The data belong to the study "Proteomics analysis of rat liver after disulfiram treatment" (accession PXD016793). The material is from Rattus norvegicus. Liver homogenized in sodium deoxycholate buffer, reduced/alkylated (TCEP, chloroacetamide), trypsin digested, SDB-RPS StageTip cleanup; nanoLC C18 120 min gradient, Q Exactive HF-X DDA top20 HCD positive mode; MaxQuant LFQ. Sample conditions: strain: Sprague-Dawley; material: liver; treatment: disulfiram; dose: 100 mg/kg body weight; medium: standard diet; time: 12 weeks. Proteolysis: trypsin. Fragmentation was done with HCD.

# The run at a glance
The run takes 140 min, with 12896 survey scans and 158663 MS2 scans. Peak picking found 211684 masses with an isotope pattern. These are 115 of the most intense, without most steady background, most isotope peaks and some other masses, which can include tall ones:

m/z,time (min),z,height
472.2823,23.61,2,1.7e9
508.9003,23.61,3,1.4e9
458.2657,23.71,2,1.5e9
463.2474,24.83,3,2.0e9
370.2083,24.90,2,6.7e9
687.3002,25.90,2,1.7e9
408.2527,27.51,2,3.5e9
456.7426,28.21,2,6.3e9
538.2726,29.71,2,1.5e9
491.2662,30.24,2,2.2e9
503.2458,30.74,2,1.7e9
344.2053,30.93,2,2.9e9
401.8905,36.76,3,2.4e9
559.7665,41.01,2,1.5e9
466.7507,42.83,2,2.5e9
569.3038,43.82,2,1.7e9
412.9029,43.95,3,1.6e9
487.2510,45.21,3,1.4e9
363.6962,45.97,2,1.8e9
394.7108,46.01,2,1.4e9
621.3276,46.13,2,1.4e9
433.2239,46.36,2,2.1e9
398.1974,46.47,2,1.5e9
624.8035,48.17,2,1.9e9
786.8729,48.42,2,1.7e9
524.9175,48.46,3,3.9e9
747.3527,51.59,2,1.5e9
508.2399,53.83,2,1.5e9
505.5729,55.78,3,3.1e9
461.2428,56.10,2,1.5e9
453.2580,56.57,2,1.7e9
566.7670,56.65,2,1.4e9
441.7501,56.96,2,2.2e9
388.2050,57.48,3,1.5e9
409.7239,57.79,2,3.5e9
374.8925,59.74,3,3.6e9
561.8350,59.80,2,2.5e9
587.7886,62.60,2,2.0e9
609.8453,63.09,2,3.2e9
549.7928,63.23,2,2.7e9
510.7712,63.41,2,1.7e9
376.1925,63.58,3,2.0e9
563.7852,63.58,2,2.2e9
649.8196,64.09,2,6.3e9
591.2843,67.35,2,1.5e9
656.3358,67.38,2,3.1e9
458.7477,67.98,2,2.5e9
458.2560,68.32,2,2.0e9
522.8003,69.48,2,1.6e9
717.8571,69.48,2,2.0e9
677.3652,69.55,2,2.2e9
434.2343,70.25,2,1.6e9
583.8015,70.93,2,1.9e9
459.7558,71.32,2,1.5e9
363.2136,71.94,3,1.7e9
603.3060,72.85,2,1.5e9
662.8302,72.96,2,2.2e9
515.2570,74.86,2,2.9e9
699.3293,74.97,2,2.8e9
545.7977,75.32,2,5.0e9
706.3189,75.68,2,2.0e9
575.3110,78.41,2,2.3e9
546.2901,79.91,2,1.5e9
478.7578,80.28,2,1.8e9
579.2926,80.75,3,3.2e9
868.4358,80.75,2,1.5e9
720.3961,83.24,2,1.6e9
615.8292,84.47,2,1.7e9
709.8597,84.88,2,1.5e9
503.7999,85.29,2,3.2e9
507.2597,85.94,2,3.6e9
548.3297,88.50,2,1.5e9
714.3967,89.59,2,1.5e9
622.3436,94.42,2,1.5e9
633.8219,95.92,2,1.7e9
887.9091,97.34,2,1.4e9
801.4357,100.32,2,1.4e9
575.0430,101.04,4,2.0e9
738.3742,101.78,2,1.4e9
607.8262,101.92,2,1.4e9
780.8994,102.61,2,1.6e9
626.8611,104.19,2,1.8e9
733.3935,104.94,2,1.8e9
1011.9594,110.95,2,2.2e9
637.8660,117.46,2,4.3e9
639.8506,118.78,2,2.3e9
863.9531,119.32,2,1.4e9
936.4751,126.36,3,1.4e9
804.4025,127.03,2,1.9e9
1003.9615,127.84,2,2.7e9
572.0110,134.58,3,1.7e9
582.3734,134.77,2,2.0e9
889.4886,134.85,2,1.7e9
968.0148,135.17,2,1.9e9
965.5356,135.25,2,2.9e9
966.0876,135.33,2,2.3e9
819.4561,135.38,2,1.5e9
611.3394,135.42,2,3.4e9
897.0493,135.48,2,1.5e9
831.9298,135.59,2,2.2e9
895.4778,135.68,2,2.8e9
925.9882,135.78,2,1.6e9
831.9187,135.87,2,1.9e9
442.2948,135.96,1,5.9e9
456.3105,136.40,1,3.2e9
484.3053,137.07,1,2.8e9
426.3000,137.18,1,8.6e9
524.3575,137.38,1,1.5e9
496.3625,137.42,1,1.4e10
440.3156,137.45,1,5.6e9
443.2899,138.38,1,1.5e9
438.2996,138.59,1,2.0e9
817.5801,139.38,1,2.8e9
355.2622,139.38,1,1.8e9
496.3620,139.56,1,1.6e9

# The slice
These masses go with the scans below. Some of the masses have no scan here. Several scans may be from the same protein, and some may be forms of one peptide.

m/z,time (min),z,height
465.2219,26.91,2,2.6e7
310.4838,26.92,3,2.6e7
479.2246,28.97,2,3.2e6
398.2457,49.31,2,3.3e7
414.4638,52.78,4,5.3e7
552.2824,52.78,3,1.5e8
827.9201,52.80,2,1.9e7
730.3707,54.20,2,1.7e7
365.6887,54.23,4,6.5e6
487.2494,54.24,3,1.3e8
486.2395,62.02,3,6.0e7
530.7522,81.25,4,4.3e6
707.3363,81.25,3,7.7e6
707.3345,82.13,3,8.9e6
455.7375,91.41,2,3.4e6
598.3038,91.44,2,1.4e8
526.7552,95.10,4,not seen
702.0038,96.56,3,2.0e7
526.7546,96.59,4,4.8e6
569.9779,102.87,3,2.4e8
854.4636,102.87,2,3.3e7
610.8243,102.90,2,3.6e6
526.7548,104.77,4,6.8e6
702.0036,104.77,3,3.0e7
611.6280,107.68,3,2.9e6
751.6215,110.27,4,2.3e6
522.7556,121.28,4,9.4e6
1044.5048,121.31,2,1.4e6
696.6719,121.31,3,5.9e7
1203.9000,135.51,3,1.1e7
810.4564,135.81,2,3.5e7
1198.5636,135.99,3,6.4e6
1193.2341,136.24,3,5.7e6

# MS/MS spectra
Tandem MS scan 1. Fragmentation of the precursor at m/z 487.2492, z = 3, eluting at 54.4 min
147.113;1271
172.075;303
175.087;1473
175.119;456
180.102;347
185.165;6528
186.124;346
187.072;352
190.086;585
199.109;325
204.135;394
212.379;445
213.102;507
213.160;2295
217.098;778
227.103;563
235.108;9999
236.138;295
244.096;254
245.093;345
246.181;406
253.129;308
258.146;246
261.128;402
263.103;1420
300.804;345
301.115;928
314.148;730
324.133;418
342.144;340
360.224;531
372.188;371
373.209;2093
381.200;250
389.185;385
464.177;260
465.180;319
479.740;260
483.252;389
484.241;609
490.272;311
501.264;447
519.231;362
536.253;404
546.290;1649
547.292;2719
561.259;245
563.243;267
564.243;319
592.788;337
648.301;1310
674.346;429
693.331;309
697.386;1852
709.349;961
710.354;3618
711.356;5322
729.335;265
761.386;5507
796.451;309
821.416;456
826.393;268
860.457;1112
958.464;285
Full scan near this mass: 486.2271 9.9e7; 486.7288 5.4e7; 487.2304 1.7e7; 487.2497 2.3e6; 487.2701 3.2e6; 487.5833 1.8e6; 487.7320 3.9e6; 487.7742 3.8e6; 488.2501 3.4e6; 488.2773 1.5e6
Assignments: 147.113 (y1), 204.135 (y2), 561.259 (y5), 674.346 (y6), 821.416 (y7), 958.464 (y8), 479.740 (y8 2+), 592.788 (y10 2+), 186.124 (y2-H2O)
Possible peptides:
1. FKPEHFLNENGK - 0.90
Protein: Cytochrome P450 2E1 (Cyp2e1, P05182)
Probably mixed in: LVLM(+15.99)QPEK, 2+, precursor 487.27. Ions: 213.160 (b2), 373.209 (y3), 501.264 (y4), 648.301 (y5), 761.386 (y6), 860.457 (y7)

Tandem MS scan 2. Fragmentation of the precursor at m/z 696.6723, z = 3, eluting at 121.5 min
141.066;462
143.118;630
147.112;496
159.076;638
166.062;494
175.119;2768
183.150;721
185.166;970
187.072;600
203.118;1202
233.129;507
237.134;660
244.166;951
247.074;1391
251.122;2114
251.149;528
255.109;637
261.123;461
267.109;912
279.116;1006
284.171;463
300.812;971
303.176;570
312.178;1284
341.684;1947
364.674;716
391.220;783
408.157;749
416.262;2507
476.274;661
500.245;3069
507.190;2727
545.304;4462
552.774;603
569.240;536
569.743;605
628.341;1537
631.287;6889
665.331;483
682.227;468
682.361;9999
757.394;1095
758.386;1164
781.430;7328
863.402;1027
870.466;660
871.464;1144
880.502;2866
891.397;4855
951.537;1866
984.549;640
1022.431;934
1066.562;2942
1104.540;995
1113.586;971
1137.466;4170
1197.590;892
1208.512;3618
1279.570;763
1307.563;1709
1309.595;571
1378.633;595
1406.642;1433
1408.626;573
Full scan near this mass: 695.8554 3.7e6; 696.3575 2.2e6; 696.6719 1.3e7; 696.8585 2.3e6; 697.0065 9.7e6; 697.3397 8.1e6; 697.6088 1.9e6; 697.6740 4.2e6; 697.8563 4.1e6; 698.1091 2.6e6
Assignments: 175.119 (y1), 303.176 (y2), 416.262 (y3), 545.304 (y4), 682.361 (y5), 341.684 (y5 2+), 781.430 (y6), 391.220 (y6 2+), 880.502 (y7), 951.537 (y8), 476.274 (y8 2+), 1066.562 (y9), 1197.590 (y10), 500.245 (b4), 631.287 (b5), 364.674 (b6 2+), 891.397 (b7), 1022.431 (b8), 1137.466 (b9), 569.240 (b9 2+), 1208.512 (b10), 1307.563 (b11), 1406.642 (b12), 665.331 (y5-NH3), 255.109 (b2-NH3), 863.402 (a7), 159.076 (int. DA-CO), 187.072 (int. DA), 233.129 (int. PY-CO), 237.134 (int. VH), 247.074 (int. DM), 261.123 (int. PY), 267.109 (int. HE), 507.190 (int. DMPY), 569.743 (b9 2+ M+1)
Possible peptides:
1. DRLDMPYMDAVVHEIQR - 0.99
Protein: Cytochrome P450 2E1 (Cyp2e1, P05182)

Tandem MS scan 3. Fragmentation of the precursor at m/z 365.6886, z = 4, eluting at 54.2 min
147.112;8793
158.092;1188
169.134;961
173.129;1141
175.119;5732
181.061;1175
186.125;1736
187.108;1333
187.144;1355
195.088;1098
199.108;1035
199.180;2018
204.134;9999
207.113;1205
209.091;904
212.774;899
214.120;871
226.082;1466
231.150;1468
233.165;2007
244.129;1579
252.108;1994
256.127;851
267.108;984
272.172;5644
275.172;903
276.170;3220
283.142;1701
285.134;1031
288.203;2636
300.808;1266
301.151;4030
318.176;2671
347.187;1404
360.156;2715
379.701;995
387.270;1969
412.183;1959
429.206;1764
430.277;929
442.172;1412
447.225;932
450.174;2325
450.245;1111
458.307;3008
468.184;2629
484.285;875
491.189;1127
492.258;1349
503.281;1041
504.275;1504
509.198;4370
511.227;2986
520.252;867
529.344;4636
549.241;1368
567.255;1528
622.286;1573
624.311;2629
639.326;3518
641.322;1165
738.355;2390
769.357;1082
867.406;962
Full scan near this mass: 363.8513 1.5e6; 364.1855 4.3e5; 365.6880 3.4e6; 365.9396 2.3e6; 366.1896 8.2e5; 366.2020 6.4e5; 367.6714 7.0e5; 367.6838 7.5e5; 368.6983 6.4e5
Assignments: 147.112 (y1), 204.134 (y2), 318.176 (y3), 447.225 (y4), 276.170 (b2), 639.326 (b5), 450.245 (b7 2+), 186.125 (y2-H2O), 187.108 (y2-NH3), 301.151 (y3-NH3), 429.206 (y4-H2O), 769.357 (b6-NH3), 492.258 (int. KPEH), 511.227 (int. PEHF), 624.311 (int. PEHFL), 738.355 (int. PEHFLN)
Possible peptides:
1. FKPEHFLNENGK - 0.99
Protein: Cytochrome P450 2E1 (Cyp2e1, P05182)

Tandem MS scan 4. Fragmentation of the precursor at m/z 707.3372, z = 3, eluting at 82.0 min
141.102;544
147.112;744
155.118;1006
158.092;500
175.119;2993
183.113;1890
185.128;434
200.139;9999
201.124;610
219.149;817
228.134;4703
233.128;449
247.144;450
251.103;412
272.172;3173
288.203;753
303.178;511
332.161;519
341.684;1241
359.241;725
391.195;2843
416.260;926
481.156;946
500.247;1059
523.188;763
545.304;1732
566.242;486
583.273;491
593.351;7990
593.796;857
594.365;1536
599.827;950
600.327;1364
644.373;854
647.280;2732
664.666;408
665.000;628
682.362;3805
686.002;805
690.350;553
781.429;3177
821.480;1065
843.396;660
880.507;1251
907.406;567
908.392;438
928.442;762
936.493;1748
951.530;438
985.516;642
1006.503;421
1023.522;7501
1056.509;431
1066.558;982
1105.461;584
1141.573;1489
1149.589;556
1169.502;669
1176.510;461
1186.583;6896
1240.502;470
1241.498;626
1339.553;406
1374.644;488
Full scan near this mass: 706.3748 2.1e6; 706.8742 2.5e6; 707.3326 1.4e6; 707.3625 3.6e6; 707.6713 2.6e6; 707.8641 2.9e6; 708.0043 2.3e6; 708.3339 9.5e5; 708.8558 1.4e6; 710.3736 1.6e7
Against scan 2, this peptide measures about 31.99 Da heavier. Shared peaks include that scan's y3, y4, y5, y5 2+, y6, y7, y8 and y9. Moved by the same mass: that scan's b10 to 1240.502, b11 to 1339.553.
Assignments: 175.119 (y1), 303.178 (y2), 416.260 (y3), 545.304 (y4), 682.362 (y5), 341.684 (y5 2+), 781.429 (y6), 880.507 (y7), 951.530 (y8), 1066.558 (y9), 500.247 (b4), 647.280 (b5), 907.406 (b7), 1240.502 (b10), 1339.553 (b11), 158.092 (y1-NH3), 843.396 (b7-CH4SO), 1105.461 (b9-CH4SO), 686.002 (precursor-CH4SO 3+), 523.188 (int. DM(+15.99)PY), 1241.498 (b10 M+1)
Possible peptides:
1. DRLDM(+15.99)PYM(+15.99)DAVVHEIQR - 0.99
Protein: Cytochrome P450 2E1 (Cyp2e1, P05182)
Probably mixed in: NLYSDDIPHALR, 2+, precursor 707.36. Ions: 228.134 (b2), 288.203 (y2), 359.241 (y3), 391.195 (b3), 593.351 (y5), 936.493 (y8), 1023.522 (y9), 1186.583 (y10)

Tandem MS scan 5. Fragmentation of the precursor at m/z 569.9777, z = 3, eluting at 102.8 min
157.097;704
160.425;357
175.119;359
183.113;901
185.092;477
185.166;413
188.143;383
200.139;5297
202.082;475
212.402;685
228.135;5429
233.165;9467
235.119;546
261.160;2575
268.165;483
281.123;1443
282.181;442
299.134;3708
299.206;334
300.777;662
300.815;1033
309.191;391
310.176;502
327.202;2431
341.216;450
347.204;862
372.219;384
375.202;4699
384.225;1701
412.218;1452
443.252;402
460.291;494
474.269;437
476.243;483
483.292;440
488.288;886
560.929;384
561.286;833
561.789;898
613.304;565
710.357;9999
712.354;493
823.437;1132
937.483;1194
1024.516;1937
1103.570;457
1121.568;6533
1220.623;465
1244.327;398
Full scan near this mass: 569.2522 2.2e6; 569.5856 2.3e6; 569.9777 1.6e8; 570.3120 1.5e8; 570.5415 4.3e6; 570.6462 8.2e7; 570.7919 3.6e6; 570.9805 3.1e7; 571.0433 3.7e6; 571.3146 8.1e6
Assignments: 175.119 (y1), 347.204 (y3), 476.243 (y4), 613.304 (y5), 710.357 (y6), 823.437 (y7), 412.218 (y7 2+), 937.483 (y8), 1024.516 (y9), 1121.568 (y10), 561.286 (y10 2+), 1220.623 (y11), 261.160 (b2), 375.202 (b3), 488.288 (b4), 1103.570 (y10-H2O), 233.165 (a2), 460.291 (a4), 157.097 (int. PS-CO), 185.092 (int. PS), 200.139 (int. IN-CO), 202.082 (int. SN), 228.135 (int. IN), 235.119 (int. PH), 281.123 (int. PSN-H2O), 299.134 (int. PSN), 327.202 (int. NLV), 341.216 (int. INL), 561.789 (y10 2+ M+1)
Possible peptides:
1. FINLVPSNLPHEATR - 0.99
Protein: Cytochrome P450 2E1 (Cyp2e1, P05182)

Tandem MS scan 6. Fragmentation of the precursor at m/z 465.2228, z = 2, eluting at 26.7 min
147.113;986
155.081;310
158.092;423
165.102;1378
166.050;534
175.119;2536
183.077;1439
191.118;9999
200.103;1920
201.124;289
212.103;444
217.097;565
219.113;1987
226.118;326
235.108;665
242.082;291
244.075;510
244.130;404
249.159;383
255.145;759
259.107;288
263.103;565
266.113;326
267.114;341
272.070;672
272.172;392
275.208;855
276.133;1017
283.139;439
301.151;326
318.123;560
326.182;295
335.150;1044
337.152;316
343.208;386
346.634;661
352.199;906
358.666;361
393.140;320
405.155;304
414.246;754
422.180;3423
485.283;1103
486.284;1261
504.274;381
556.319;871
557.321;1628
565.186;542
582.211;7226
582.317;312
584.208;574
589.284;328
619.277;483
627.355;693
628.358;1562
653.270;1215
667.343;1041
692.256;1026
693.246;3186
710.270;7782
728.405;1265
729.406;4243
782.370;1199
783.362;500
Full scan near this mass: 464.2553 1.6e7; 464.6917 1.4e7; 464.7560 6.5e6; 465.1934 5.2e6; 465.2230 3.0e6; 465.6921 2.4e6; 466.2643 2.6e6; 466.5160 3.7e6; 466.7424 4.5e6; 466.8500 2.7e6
Assignments: 147.113 (y1), 275.208 (y2), 504.274 (y4), 667.343 (y5), 782.370 (y6), 263.103 (b2), 244.130 (y4-NH3 2+), 235.108 (a2)
Possible peptides:
1. FDYNDKK - 0.90
Protein: Cytochrome P450 2E1 (Cyp2e1, P05182)

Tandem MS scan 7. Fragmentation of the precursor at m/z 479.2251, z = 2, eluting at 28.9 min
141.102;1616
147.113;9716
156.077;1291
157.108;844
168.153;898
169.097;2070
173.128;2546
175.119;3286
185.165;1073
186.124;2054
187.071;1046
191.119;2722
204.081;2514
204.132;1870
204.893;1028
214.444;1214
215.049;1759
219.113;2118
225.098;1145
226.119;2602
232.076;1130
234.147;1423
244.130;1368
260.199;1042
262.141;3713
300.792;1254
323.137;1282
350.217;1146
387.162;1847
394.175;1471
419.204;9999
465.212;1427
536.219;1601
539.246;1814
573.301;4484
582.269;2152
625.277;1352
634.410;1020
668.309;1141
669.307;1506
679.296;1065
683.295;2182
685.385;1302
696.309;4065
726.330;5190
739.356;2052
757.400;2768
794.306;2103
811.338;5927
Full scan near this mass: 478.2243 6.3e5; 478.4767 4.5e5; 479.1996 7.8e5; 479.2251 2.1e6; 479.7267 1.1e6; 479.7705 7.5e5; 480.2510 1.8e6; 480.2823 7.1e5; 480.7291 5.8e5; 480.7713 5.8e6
Assignments: 147.113 (y1), 262.141 (y2), 539.246 (y4), 419.204 (b3), 582.269 (b4), 696.309 (b5), 811.338 (b6), 244.130 (y2-H2O), 794.306 (b6-NH3)
Possible peptides:
1. RFDYNDK - 0.95
Protein: Cytochrome P450 2E1 (Cyp2e1, P05182)

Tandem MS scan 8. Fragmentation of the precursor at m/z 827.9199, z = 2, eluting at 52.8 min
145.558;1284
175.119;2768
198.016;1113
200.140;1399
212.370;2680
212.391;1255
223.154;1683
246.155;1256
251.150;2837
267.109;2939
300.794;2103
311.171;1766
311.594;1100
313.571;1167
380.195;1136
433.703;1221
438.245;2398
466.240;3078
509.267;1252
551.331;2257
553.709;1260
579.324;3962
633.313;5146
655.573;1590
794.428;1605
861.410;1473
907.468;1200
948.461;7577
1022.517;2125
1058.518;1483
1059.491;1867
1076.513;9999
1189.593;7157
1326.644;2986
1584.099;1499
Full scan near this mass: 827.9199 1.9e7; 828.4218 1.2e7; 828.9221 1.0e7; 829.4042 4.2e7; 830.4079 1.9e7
Assignments: 175.119 (y1), 246.155 (y2), 633.313 (y5), 861.410 (y7), 948.461 (y8), 1076.513 (y9), 1189.593 (y10), 1326.644 (y11), 200.140 (b2), 466.240 (b4), 579.324 (b5), 794.428 (b7), 1022.517 (b9), 1058.518 (y9-H2O), 1059.491 (y9-NH3), 311.171 (b3-H2O), 438.245 (a4), 551.331 (a5), 223.154 (int. HL-CO), 251.150 (int. HL), 267.109 (int. EH), 380.195 (int. EHL)
Possible peptides:
1. AKEHLQSLDINC(+57.02)AR - 0.99
Protein: Cytochrome P450 2E1 (Cyp2e1, P05182)

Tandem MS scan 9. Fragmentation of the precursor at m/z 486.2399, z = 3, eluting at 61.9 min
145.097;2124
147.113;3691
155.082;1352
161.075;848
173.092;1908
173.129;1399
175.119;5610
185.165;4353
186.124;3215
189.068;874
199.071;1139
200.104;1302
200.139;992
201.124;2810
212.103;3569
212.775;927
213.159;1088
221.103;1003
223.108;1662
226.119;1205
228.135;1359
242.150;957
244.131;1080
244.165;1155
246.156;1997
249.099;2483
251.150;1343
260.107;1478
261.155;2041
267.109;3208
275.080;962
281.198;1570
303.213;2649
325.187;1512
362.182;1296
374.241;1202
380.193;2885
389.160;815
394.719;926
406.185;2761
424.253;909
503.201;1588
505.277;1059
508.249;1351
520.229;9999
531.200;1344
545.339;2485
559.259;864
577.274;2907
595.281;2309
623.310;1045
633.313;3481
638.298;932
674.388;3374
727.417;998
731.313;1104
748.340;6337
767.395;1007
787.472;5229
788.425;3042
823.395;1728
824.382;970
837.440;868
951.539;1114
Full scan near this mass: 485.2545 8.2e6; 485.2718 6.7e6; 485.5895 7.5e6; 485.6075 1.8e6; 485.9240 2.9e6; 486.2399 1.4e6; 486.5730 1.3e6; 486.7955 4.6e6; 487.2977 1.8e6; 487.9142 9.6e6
Assignments: 175.119 (y1), 246.156 (y2), 406.185 (y3), 520.229 (y4), 633.313 (y5), 748.340 (y6), 267.109 (b2), 380.193 (b3), 508.249 (b4), 595.281 (b5), 823.395 (b7), 389.160 (y3-NH3), 503.201 (y4-NH3), 731.313 (y6-NH3), 249.099 (b2-H2O), 362.182 (b3-H2O), 577.274 (b5-H2O)
Possible peptides:
1. EHLQSLDINC(+57.02)AR picked at isotope +1 - 0.99
Protein: Cytochrome P450 2E1 (Cyp2e1, P05182)

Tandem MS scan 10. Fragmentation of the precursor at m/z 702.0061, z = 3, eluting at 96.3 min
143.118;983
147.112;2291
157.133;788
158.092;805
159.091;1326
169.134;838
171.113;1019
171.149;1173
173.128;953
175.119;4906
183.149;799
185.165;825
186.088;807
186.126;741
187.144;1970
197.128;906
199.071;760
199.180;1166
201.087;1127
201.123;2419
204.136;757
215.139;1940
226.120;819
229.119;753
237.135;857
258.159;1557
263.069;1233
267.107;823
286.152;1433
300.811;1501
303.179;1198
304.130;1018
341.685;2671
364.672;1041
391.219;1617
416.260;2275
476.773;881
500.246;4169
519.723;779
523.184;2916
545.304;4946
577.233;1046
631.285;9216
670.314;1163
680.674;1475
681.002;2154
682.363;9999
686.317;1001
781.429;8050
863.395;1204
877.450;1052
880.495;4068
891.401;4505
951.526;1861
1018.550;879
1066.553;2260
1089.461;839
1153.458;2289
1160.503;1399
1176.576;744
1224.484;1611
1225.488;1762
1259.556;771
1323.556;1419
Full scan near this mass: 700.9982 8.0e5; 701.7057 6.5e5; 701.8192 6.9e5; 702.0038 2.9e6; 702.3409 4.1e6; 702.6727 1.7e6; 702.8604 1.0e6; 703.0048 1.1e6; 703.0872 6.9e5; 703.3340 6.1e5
Relative to scan 4, the neutral mass is about 15.99 Da lighter. Shared peaks include that scan's y3, y4, y5, y5 2+, y6, y7, y8 and y9. Shifted by that mass: scan 4's b5 to 631.285, b7 to 891.401, b10 to 1224.484, b11 to 1323.556.
Assignments: 175.119 (y1), 303.179 (y2), 416.260 (y3), 545.304 (y4), 682.363 (y5), 341.685 (y5 2+), 781.429 (y6), 391.219 (y6 2+), 880.495 (y7), 951.526 (y8), 1066.553 (y9), 500.246 (b4), 631.285 (b5), 364.672 (b6 2+), 891.401 (b7), 519.723 (b8 2+), 1153.458 (b9), 577.233 (b9 2+), 1224.484 (b10), 1323.556 (b11), 158.092 (y1-NH3), 286.152 (y2-NH3), 1089.461 (b9-CH4SO), 1160.503 (b10-CH4SO), 143.118 (int. AV-CO), 171.113 (int. AV), 201.123 (int. LD-CO), 229.119 (int. LD), 237.135 (int. VH), 263.069 (int. M(+15.99)D), 267.107 (int. HE), 523.184 (int. PYM(+15.99)D), 1225.488 (b10 M+1)
Possible peptides:
1. DRLDMPYM(+15.99)DAVVHEIQR - 0.99
Protein: Cytochrome P450 2E1 (Cyp2e1, P05182)

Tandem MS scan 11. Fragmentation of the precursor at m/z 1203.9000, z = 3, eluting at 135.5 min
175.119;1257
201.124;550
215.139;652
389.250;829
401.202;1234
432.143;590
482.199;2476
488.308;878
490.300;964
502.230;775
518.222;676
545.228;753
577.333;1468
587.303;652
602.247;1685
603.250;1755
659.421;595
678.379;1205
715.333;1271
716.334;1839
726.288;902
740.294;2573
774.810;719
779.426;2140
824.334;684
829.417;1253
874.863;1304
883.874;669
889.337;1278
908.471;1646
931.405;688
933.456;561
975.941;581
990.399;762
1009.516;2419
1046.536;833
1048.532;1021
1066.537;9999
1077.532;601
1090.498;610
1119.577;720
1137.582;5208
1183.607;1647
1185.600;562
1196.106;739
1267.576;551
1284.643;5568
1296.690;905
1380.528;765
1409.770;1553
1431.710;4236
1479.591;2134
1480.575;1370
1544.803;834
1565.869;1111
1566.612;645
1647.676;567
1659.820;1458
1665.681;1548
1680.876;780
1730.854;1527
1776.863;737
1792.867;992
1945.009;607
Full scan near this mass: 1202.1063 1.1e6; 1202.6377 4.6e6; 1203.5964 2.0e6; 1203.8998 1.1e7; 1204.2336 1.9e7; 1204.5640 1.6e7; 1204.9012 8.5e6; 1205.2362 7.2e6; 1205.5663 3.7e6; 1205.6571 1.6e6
Assignments: 175.119 (y1), 389.250 (y3), 490.300 (y4), 577.333 (y5), 678.379 (y6), 779.426 (y7), 908.471 (y8), 1009.516 (y9), 1066.537 (y10), 1137.582 (y11), 1284.643 (y12), 1431.710 (y13), 1544.803 (y14), 1659.820 (y15), 1730.854 (y16), 1945.009 (y18), 482.199 (b4), 726.288 (b6), 990.399 (b8), 1380.528 (b11), 1479.591 (b12), 740.294 (b12 2+), 1566.612 (b13), 1665.681 (b14), 883.874 (b15 2+), 975.941 (b17 2+), 1048.532 (y10-H2O), 1119.577 (y11-H2O), 774.810 (b13-H2O 2+), 1647.676 (b14-H2O), 824.334 (b14-H2O 2+), 874.863 (b15-H2O 2+), 931.405 (b16-H2O 2+), 201.124 (int. VT), 215.139 (int. TL), 401.202 (int. TLAD)
Possible peptides:
1. HSQEPM(+15.99)YTM(+15.99)ENVSVTLADLFFAGTETTSTTLR - 0.99
Protein: Cytochrome P450 2E1 (Cyp2e1, P05182)

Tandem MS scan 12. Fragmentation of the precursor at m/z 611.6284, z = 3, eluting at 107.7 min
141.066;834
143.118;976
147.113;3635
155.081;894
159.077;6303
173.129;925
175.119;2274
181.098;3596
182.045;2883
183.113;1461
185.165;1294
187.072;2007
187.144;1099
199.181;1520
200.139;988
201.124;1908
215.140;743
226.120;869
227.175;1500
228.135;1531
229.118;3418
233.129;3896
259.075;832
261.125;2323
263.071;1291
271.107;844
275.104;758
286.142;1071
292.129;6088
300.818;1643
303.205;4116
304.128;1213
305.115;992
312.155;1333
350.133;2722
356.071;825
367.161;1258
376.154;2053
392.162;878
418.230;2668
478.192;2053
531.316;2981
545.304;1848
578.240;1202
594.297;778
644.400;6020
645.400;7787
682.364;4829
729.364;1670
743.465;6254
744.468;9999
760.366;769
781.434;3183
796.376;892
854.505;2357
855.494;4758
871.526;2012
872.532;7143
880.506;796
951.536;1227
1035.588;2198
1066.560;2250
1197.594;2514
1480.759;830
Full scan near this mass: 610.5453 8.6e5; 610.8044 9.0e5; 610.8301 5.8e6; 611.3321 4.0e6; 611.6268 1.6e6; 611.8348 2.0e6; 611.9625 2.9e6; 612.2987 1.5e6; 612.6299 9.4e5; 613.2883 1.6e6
Compared with scan 10, the neutral mass is about 271.13 Da lighter. Recurring here: that scan's y1, y4, y5, y6, y7, y8 and y9. Shifted by that mass: that scan's b4 to 229.118 (b2 here).
Assignments: 175.119 (y1), 545.304 (y4), 682.364 (y5), 781.434 (y6), 880.506 (y7), 951.536 (y8), 1066.560 (y9), 1197.594 (y10), 729.364 (y12 2+), 229.118 (b2), 376.154 (b3), 312.155 (b3-CH4SO), 201.124 (a2)
Possible peptides:
1. LDM(+15.99)PYMDAVVHEIQR - 0.99
Protein: Cytochrome P450 2E1 (Cyp2e1, P05182)
Probably mixed in: DAYQVILDGVK, 2+, precursor 610.83. Ions: 147.113 (y1), 187.072 (b2), 303.205 (y3), 350.133 (b3), 418.230 (y4), 478.192 (b4), 531.316 (y5), 644.400 (y6), 743.465 (y7), 871.526 (y8)

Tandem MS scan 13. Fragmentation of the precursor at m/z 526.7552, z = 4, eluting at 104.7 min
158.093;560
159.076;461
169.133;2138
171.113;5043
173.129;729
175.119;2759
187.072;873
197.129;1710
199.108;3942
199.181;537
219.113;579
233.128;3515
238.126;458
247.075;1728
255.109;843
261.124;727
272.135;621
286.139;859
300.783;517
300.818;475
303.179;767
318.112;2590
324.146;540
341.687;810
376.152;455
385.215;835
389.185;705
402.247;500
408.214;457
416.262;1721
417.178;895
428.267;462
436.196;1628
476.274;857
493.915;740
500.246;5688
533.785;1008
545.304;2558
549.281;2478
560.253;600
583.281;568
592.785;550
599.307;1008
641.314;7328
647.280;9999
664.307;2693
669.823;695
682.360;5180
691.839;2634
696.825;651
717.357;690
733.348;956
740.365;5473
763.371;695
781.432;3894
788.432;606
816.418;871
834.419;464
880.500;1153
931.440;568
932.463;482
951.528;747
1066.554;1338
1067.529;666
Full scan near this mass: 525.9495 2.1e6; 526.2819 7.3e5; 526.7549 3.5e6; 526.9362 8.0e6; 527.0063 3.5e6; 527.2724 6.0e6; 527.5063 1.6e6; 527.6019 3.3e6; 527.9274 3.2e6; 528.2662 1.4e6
Same neutral mass as scan 10, in a different charge state, but 8 min later. A modification may sit on another residue here, which would move the fragments between the two sites. Recurring here: that scan's y3, y4, y5, y5 2+, y6, y7, y8 and y9.
Assignments: 175.119 (y1), 303.179 (y2), 416.262 (y3), 545.304 (y4), 682.360 (y5), 341.687 (y5 2+), 781.432 (y6), 880.500 (y7), 951.528 (y8), 476.274 (y8 2+), 1066.554 (y9), 533.785 (y9 2+), 599.307 (y10 2+), 272.135 (b2), 385.215 (b3), 500.246 (b4), 647.280 (b5), 324.146 (b5 2+), 158.093 (y1-NH3), 255.109 (b2-NH3), 583.281 (b5-CH4SO), 159.076 (int. DA-CO), 171.113 (int. AV), 187.072 (int. DA), 233.128 (int. PY-CO), 247.075 (int. MD), 261.124 (int. PY), 286.139 (int. DAV), 318.112 (int. MDA), 376.152 (int. LDM(+15.99)), 417.178 (int. MDAV)
Possible peptides:
1. DRLDM(+15.99)PYMDAVVHEIQR - 0.99
Protein: Cytochrome P450 2E1 (Cyp2e1, P05182)

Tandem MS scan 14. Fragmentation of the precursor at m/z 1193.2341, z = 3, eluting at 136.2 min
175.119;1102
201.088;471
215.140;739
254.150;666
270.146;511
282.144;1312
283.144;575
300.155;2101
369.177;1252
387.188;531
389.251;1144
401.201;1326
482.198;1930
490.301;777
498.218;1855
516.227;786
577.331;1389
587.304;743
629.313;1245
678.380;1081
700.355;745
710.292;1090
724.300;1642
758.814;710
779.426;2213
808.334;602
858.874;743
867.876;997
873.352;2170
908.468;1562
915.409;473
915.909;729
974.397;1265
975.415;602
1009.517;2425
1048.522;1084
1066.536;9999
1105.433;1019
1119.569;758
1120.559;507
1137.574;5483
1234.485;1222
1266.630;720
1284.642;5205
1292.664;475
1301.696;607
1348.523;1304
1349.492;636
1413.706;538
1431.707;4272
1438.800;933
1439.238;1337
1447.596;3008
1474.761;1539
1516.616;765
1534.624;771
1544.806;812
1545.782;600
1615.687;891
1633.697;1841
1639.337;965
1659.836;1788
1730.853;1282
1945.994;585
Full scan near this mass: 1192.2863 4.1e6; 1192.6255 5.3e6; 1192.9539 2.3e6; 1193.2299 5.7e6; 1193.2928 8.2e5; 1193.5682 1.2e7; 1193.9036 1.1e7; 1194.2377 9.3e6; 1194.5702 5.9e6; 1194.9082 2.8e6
Compared with scan 11, the neutral mass is about 32.00 Da lighter. The peaks in common include scan 11's y9, y10, y11, y12, y13, y14, y15 and y16. Shifted by that mass, divided by the ion's charge: that scan's b11 to 1348.523, b12 to 1447.596, b12 2+ to 724.300, b13 to 1534.624, b14 to 1633.697.
Assignments: 175.119 (y1), 389.251 (y3), 490.301 (y4), 577.331 (y5), 678.380 (y6), 779.426 (y7), 908.468 (y8), 1009.517 (y9), 1066.536 (y10), 1137.574 (y11), 1284.642 (y12), 1431.707 (y13), 1544.806 (y14), 1659.836 (y15), 1730.853 (y16), 482.198 (b4), 710.292 (b6), 873.352 (b7), 974.397 (b8), 1105.433 (b9), 1234.485 (b10), 1348.523 (b11), 1447.596 (b12), 724.300 (b12 2+), 1534.624 (b13), 1633.697 (b14), 867.876 (b15 2+), 1048.522 (y10-H2O), 1119.569 (y11-H2O), 1120.559 (y11-NH3), 1266.630 (y12-H2O), 1413.706 (y13-H2O), 1516.616 (b13-H2O), 758.814 (b13-H2O 2+), 1615.687 (b14-H2O), 858.874 (b15-H2O 2+), 915.409 (b16-H2O 2+), 915.909 (b16-NH3 2+), 215.140 (int. TL), 300.155 (int. LAD), 401.201 (int. TLAD)
Possible peptides:
1. HSQEPMYTMENVSVTLADLFFAGTETTSTTLR - 0.99
Protein: Cytochrome P450 2E1 (Cyp2e1, P05182)

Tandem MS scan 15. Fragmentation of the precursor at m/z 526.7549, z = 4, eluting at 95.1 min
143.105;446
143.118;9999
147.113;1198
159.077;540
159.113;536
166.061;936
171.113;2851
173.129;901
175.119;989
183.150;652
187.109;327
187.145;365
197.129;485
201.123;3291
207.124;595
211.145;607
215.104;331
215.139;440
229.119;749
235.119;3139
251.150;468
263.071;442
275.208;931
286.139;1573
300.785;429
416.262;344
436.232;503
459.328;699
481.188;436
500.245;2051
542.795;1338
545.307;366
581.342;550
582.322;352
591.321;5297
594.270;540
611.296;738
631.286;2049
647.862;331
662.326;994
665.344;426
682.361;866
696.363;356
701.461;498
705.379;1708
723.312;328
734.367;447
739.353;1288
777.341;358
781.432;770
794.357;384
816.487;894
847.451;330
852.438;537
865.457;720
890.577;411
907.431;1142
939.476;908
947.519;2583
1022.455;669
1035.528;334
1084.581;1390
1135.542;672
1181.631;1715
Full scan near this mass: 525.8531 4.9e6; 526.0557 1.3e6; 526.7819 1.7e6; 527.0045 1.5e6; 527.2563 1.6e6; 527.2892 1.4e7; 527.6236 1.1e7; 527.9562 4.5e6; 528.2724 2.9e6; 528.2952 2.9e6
The same precursor as scan 13, but 10 min earlier. A modification may sit on another residue here, which would move the fragments between the two sites. The peaks in common include that scan's b4, y1, y3, y4, y5 and y6.
Assignments: 175.119 (y1), 416.262 (y3), 545.307 (y4), 682.361 (y5), 781.432 (y6), 500.245 (b4), 631.286 (b5), 665.344 (y5-NH3)
Possible peptides:
1. DRLDMPYM(+15.99)DAVVHEIQR - 0.90
Protein: Cytochrome P450 2E1 (Cyp2e1, P05182)
Probably mixed in: AVDIPHMDIEALKK, 3+, precursor 527.29. Ions: 147.113 (y1), 171.113 (b2), 275.208 (y2), 286.139 (b3), 459.328 (y4), 701.461 (y6), 816.487 (y7), 947.519 (y8), 1084.581 (y9), 1181.631 (y10)

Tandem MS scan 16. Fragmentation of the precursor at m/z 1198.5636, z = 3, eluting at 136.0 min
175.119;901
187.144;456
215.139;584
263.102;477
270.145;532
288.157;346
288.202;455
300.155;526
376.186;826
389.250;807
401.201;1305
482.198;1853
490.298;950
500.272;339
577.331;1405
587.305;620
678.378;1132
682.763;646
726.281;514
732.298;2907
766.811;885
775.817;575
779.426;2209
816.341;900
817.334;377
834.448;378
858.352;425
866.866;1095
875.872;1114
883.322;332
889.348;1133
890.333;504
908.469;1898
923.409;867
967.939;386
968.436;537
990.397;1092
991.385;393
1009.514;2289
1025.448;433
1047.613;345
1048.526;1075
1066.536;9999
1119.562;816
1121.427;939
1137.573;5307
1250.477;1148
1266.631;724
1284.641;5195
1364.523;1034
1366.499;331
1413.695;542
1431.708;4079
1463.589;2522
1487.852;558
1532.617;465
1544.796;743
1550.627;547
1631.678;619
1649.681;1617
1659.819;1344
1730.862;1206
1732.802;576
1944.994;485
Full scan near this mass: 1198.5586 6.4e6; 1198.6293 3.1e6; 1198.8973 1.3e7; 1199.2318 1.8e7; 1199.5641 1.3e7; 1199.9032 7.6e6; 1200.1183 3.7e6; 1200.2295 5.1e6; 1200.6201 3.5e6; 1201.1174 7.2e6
Relative to scan 11, the neutral mass is about 16.01 Da lighter. Shared peaks include that scan's y10, y11, y12, y13, y14, y15, y16 and y18. Shifted by that mass, divided by the ion's charge: that scan's b11 to 1364.523, b12 to 1463.589, b12 2+ to 732.298, b13 to 1550.627, b14 to 1649.681.
Assignments: 175.119 (y1), 288.202 (y2), 389.250 (y3), 490.298 (y4), 577.331 (y5), 678.378 (y6), 779.426 (y7), 908.469 (y8), 1009.514 (y9), 1066.536 (y10), 1137.573 (y11), 1284.641 (y12), 1431.708 (y13), 1544.796 (y14), 1659.819 (y15), 1730.862 (y16), 1944.994 (y18), 482.198 (b4), 726.281 (b6), 889.348 (b7), 990.397 (b8), 1121.427 (b9), 1250.477 (b10), 1364.523 (b11), 682.763 (b11 2+), 1463.589 (b12), 732.298 (b12 2+), 1550.627 (b13), 775.817 (b13 2+), 1649.681 (b14), 875.872 (b15 2+), 967.939 (b17 2+), 1025.448 (b18 2+), 1048.526 (y10-H2O), 1119.562 (y11-H2O), 1266.631 (y12-H2O), 1413.695 (y13-H2O), 1532.617 (b13-H2O), 766.811 (b13-H2O 2+), 1631.678 (b14-H2O), 816.341 (b14-H2O 2+), 866.866 (b15-H2O 2+), 923.409 (b16-H2O 2+), 187.144 (int. TL-CO), 215.139 (int. TL), 270.145 (int. SVT-H2O), 288.157 (int. SVT), 300.155 (int. LAD), 376.186 (int. DLF), 401.201 (int. TLAD), 968.436 (b17 2+ M+1)
Possible peptides:
1. HSQEPM(+15.99)YTMENVSVTLADLFFAGTETTSTTLR - 0.99
Protein: Cytochrome P450 2E1 (Cyp2e1, P05182)

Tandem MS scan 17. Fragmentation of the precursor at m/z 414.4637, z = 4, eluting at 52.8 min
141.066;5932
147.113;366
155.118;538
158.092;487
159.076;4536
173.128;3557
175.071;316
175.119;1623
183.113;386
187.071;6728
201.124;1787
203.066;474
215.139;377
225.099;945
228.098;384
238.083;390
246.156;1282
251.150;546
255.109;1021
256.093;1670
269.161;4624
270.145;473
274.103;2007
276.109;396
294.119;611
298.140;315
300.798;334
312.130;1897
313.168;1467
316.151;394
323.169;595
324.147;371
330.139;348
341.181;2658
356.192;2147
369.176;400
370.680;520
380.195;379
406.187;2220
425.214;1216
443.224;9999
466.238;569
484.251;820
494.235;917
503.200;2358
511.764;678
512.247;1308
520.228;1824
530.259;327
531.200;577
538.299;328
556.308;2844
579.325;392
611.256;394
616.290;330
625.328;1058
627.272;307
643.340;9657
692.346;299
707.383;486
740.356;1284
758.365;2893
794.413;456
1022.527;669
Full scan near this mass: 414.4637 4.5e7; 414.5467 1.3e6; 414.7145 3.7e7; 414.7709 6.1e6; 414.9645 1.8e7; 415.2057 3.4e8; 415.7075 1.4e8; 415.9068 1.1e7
Same neutral mass as scan 8, in a different charge state and at about the same time. Shared peaks include scan 8's b4, b5, b7, b9, y1 and y2.
Assignments: 175.119 (y1), 246.156 (y2), 406.187 (y3), 520.228 (y4), 466.238 (b4), 579.325 (b5), 707.383 (b6), 794.413 (b7), 1022.527 (b9), 511.764 (b9 2+), 625.328 (b11 2+), 158.092 (y1-NH3), 503.200 (y4-NH3), 616.290 (y5-NH3), 183.113 (b2-NH3)
Possible peptides:
1. AKEHLQSLDINC(+57.02)AR - 0.99
Protein: Cytochrome P450 2E1 (Cyp2e1, P05182)

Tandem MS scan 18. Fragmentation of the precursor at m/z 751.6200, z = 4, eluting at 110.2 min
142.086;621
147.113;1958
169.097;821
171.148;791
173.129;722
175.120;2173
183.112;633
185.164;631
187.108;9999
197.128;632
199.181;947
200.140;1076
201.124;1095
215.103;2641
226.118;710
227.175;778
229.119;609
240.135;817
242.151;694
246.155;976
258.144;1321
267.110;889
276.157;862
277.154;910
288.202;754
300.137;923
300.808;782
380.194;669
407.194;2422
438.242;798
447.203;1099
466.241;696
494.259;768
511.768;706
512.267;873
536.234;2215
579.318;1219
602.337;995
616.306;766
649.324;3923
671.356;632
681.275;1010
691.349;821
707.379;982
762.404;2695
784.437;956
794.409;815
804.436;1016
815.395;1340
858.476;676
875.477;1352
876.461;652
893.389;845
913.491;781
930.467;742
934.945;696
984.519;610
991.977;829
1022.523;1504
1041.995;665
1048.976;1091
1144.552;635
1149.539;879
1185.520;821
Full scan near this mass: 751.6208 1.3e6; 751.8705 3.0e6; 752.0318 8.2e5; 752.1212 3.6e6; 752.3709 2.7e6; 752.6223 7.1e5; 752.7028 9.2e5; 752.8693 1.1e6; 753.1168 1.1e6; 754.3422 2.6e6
Relative to scan 17, this peptide measures about 1348.63 Da heavier. Recurring here: scan 17's b4, b5, b6, b7, b9 and b9 2+.
Assignments: 147.113 (y1), 276.157 (y2), 934.945 (y16 2+), 1048.976 (y18 2+), 200.140 (b2), 466.241 (b4), 579.318 (b5), 707.379 (b6), 794.409 (b7), 1022.523 (b9), 511.768 (b9 2+), 258.144 (y2-H2O), 183.112 (b2-NH3), 512.267 (b9 2+ M+1)
Possible peptides:
1. AKEHLQSLDINCARDVTDCLLIEM(+15.99)EK - 0.85
Protein: Cytochrome P450 2E1 (Cyp2e1, P05182)

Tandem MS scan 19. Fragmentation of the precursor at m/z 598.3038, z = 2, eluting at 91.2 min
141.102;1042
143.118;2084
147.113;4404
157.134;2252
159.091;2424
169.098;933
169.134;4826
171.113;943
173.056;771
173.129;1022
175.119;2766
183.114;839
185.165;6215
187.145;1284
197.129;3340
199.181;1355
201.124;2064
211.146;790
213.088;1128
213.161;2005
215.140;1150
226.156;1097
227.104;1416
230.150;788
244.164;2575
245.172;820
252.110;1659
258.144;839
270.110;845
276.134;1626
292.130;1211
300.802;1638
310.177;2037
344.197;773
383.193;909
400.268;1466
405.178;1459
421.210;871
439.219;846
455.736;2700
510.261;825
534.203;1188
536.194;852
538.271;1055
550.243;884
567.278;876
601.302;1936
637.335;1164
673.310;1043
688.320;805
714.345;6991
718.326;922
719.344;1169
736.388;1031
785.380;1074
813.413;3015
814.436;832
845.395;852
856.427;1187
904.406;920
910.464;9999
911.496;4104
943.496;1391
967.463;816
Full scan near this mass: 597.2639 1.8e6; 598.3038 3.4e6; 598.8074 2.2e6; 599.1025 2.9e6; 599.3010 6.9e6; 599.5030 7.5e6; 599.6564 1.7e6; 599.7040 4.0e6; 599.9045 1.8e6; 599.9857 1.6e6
Assignments: 147.113 (y1), 310.177 (y2), 439.219 (y3), 567.278 (y4), 714.345 (y5), 813.413 (y6), 910.464 (y7), 455.736 (y7 2+), 173.056 (b2), 383.193 (b4), 421.210 (y3-H2O), 258.144 (a3), 344.197 (int. PVF), 405.178 (int. FQE), 601.302 (int. PVFQE)
Possible peptides:
1. GDIPVFQEYK - 0.99
Protein: Cytochrome P450 2E1 (Cyp2e1, P05182)

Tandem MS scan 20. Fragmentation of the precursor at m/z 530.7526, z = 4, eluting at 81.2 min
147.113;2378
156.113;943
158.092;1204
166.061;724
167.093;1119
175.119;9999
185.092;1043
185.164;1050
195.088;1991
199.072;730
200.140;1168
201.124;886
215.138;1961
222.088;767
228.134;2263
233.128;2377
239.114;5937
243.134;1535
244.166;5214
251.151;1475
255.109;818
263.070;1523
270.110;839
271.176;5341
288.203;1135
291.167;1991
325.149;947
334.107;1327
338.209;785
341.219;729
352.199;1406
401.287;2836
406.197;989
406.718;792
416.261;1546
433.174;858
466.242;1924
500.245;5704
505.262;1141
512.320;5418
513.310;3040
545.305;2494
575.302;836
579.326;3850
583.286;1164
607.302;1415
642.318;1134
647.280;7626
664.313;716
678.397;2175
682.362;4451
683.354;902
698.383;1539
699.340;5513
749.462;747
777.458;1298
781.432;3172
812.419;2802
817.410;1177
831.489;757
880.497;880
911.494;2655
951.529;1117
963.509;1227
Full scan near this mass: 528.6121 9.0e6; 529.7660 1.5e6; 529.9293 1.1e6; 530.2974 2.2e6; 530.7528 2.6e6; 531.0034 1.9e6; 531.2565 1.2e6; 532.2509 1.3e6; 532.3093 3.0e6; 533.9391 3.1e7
The same neutral mass as scan 4, in a different charge state. The peaks in common include scan 4's b5, y1, y3, y4, y5, y6, y7 and y8.
Assignments: 175.119 (y1), 416.261 (y3), 545.305 (y4), 682.362 (y5), 781.432 (y6), 880.497 (y7), 951.529 (y8), 607.302 (y10 2+), 500.245 (b4), 647.280 (b5), 158.092 (y1-NH3), 575.302 (y10-CH4SO 2+), 255.109 (b2-NH3), 583.286 (b5-CH4SO), 334.107 (int. M(+15.99)DA), 433.174 (int. M(+15.99)DAV)
Possible peptides:
1. DRLDM(+15.99)PYM(+15.99)DAVVHEIQR - 0.99
Protein: Cytochrome P450 2E1 (Cyp2e1, P05182)

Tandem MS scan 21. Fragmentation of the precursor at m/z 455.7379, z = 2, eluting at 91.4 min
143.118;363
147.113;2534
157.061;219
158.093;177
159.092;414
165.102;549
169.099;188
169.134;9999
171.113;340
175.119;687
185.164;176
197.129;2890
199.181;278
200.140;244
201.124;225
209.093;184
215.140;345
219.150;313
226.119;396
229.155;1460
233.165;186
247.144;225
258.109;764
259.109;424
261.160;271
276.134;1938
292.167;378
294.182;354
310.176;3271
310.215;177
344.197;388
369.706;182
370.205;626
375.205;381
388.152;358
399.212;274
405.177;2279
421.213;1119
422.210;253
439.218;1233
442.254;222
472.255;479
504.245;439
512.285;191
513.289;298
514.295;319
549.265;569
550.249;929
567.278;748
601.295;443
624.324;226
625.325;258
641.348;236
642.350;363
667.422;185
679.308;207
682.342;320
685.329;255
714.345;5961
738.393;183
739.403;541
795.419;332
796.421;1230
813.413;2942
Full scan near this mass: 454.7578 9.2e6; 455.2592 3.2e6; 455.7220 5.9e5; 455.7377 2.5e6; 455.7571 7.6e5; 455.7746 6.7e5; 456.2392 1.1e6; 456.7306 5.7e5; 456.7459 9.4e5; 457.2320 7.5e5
Relative to scan 19, the neutral mass is about 285.13 Da lighter. The two peak together, so the shorter may have broken off the longer in the ion source. The peaks in common include scan 19's y1, y2, y3, y4, y5 and y6.
Assignments: 147.113 (y1), 310.176 (y2), 439.218 (y3), 567.278 (y4), 714.345 (y5), 813.413 (y6), 197.129 (b2), 344.197 (b3), 472.255 (b4), 601.295 (b5), 292.167 (y2-H2O), 549.265 (y4-H2O), 550.249 (y4-NH3), 169.134 (a2), 219.150 (int. VF-CO), 247.144 (int. VF), 258.109 (int. QE), 276.134 (int. FQ), 375.205 (int. VFQ), 405.177 (int. FQE), 504.245 (int. VFQE)
Possible peptides:
1. PVFQEYK - 0.99
Protein: Cytochrome P450 2E1 (Cyp2e1, P05182)

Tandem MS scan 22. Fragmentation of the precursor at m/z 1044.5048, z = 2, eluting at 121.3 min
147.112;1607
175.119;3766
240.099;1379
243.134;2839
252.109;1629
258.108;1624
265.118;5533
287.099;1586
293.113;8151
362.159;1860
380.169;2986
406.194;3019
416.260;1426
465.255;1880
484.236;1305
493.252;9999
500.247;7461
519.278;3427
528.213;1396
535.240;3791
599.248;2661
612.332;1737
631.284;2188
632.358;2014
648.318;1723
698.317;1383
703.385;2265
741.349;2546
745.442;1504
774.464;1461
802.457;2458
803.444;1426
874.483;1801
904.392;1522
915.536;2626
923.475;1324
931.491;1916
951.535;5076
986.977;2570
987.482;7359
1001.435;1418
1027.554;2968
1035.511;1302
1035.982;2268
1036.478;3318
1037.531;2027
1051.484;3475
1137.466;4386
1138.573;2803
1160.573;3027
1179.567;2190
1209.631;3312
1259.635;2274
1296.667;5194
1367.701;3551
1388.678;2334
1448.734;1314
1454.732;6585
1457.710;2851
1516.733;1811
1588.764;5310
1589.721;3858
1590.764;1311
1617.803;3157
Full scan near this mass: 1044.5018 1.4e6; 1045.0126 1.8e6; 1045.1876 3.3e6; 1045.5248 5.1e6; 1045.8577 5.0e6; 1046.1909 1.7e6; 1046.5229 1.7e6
Same neutral mass as scan 2, at another charge and at about the same time. The peaks in common include that scan's b4, b5, b9, y1, y3 and y8.
Assignments: 175.119 (y1), 416.260 (y3), 951.535 (y8), 1457.710 (y12), 1588.764 (y13), 986.977 (y16 2+), 500.247 (b4), 631.284 (b5), 1137.466 (b9), 1035.511 (precursor-H2O 2+), 1035.982 (precursor-NH3 2+), 1036.478 (precursor-NH3 2+ M+1)
Possible peptides:
1. DRLDMPYMDAVVHEIQR - 0.90
Protein: Cytochrome P450 2E1 (Cyp2e1, P05182)

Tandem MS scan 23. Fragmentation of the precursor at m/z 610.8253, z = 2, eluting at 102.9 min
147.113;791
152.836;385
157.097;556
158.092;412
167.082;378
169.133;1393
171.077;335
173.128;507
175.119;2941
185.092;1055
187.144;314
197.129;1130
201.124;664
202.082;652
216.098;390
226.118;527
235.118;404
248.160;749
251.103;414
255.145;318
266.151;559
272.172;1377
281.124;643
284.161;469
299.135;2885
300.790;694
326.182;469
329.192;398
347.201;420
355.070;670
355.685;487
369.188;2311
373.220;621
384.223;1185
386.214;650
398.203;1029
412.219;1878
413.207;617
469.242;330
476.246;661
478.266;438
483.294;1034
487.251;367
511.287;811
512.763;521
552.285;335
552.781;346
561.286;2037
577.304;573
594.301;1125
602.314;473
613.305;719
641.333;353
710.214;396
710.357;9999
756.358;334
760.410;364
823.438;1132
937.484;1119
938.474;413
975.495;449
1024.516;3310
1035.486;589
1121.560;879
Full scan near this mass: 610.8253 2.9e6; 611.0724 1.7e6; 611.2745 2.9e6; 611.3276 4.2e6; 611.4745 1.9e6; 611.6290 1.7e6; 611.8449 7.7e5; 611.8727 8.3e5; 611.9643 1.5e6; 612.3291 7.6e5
Compared with scan 5, this peptide measures about 487.28 Da lighter. The two peak together, so the shorter may have broken off the longer in the ion source. Recurring here: that scan's y5, y6, y7, y7 2+, y8, y9, y10 and y10 2+.
Assignments: 175.119 (y1), 347.201 (y3), 476.246 (y4), 613.305 (y5), 710.357 (y6), 355.685 (y6 2+), 823.438 (y7), 412.219 (y7 2+), 937.484 (y8), 469.242 (y8 2+), 1024.516 (y9), 512.763 (y9 2+), 1121.560 (y10), 561.286 (y10 2+), 197.129 (b2), 284.161 (b3), 398.203 (b4), 511.287 (b5), 158.092 (y1-NH3), 329.192 (y3-H2O), 552.285 (y10-H2O 2+), 552.781 (y10-NH3 2+), 266.151 (b3-H2O), 169.133 (a2), 483.294 (a5), 602.314 (precursor-NH3 2+), 157.097 (int. PS-CO), 167.082 (int. PS-H2O), 185.092 (int. PS), 202.082 (int. SN), 235.118 (int. PH), 281.124 (int. PSN-H2O), 299.135 (int. PSN)
Possible peptides:
1. VPSNLPHEATR - 0.99
Protein: Cytochrome P450 2E1 (Cyp2e1, P05182)

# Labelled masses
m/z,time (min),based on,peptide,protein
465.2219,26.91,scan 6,FDYNDKK,Cyp2e1
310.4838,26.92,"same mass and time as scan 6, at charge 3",FDYNDKK,Cyp2e1
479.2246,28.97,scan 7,RFDYNDK,Cyp2e1
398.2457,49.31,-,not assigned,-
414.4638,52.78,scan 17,AKEHLQSLDINC(+57.02)AR,Cyp2e1
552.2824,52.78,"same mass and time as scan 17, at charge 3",AKEHLQSLDINC(+57.02)AR,Cyp2e1
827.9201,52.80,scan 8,AKEHLQSLDINC(+57.02)AR,Cyp2e1
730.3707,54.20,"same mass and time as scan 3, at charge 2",FKPEHFLNENGK,Cyp2e1
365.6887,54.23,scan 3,FKPEHFLNENGK,Cyp2e1
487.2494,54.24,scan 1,FKPEHFLNENGK,Cyp2e1
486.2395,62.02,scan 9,EHLQSLDINC(+57.02)AR picked at isotope +1,Cyp2e1
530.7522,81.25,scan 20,DRLDM(+15.99)PYM(+15.99)DAVVHEIQR,Cyp2e1
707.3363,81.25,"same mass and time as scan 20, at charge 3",DRLDM(+15.99)PYM(+15.99)DAVVHEIQR,Cyp2e1
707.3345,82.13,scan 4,DRLDM(+15.99)PYM(+15.99)DAVVHEIQR,Cyp2e1
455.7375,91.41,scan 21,PVFQEYK,Cyp2e1
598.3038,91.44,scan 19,GDIPVFQEYK,Cyp2e1
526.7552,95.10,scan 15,DRLDMPYM(+15.99)DAVVHEIQR,Cyp2e1
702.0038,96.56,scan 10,DRLDMPYM(+15.99)DAVVHEIQR,Cyp2e1
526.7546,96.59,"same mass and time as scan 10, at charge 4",DRLDMPYM(+15.99)DAVVHEIQR,Cyp2e1
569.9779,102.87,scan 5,FINLVPSNLPHEATR,Cyp2e1
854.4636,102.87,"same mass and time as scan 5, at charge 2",FINLVPSNLPHEATR,Cyp2e1
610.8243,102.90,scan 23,VPSNLPHEATR,Cyp2e1
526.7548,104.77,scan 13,DRLDM(+15.99)PYMDAVVHEIQR,Cyp2e1
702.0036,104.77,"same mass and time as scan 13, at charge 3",DRLDM(+15.99)PYMDAVVHEIQR,Cyp2e1
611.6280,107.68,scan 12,LDM(+15.99)PYMDAVVHEIQR,Cyp2e1
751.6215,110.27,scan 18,AKEHLQSLDINCARDVTDCLLIEM(+15.99)EK,Cyp2e1
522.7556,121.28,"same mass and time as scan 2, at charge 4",DRLDMPYMDAVVHEIQR,Cyp2e1
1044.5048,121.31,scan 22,DRLDMPYMDAVVHEIQR,Cyp2e1
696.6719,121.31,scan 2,DRLDMPYMDAVVHEIQR,Cyp2e1
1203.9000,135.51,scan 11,HSQEPM(+15.99)YTM(+15.99)ENVSVTLADLFFAGTETTSTTLR,Cyp2e1
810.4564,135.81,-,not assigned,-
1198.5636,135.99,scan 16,HSQEPM(+15.99)YTMENVSVTLADLFFAGTETTSTTLR,Cyp2e1
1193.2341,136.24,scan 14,HSQEPMYTMENVSVTLADLFFAGTETTSTTLR,Cyp2e1

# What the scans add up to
- Scans 1, 2, 3, 4, 5, 6, 7, 8, 9, 10, 11, 12, 13, 14, 15, 16, 17, 18, 19, 20, 21, 22 and 23: 13 peptides of Cytochrome P450 2E1 (Cyp2e1, P05182). These scans cover residues 101-110, 188-195, 250-275, 278-309, 343-374 and 409-420 of its 493 residues.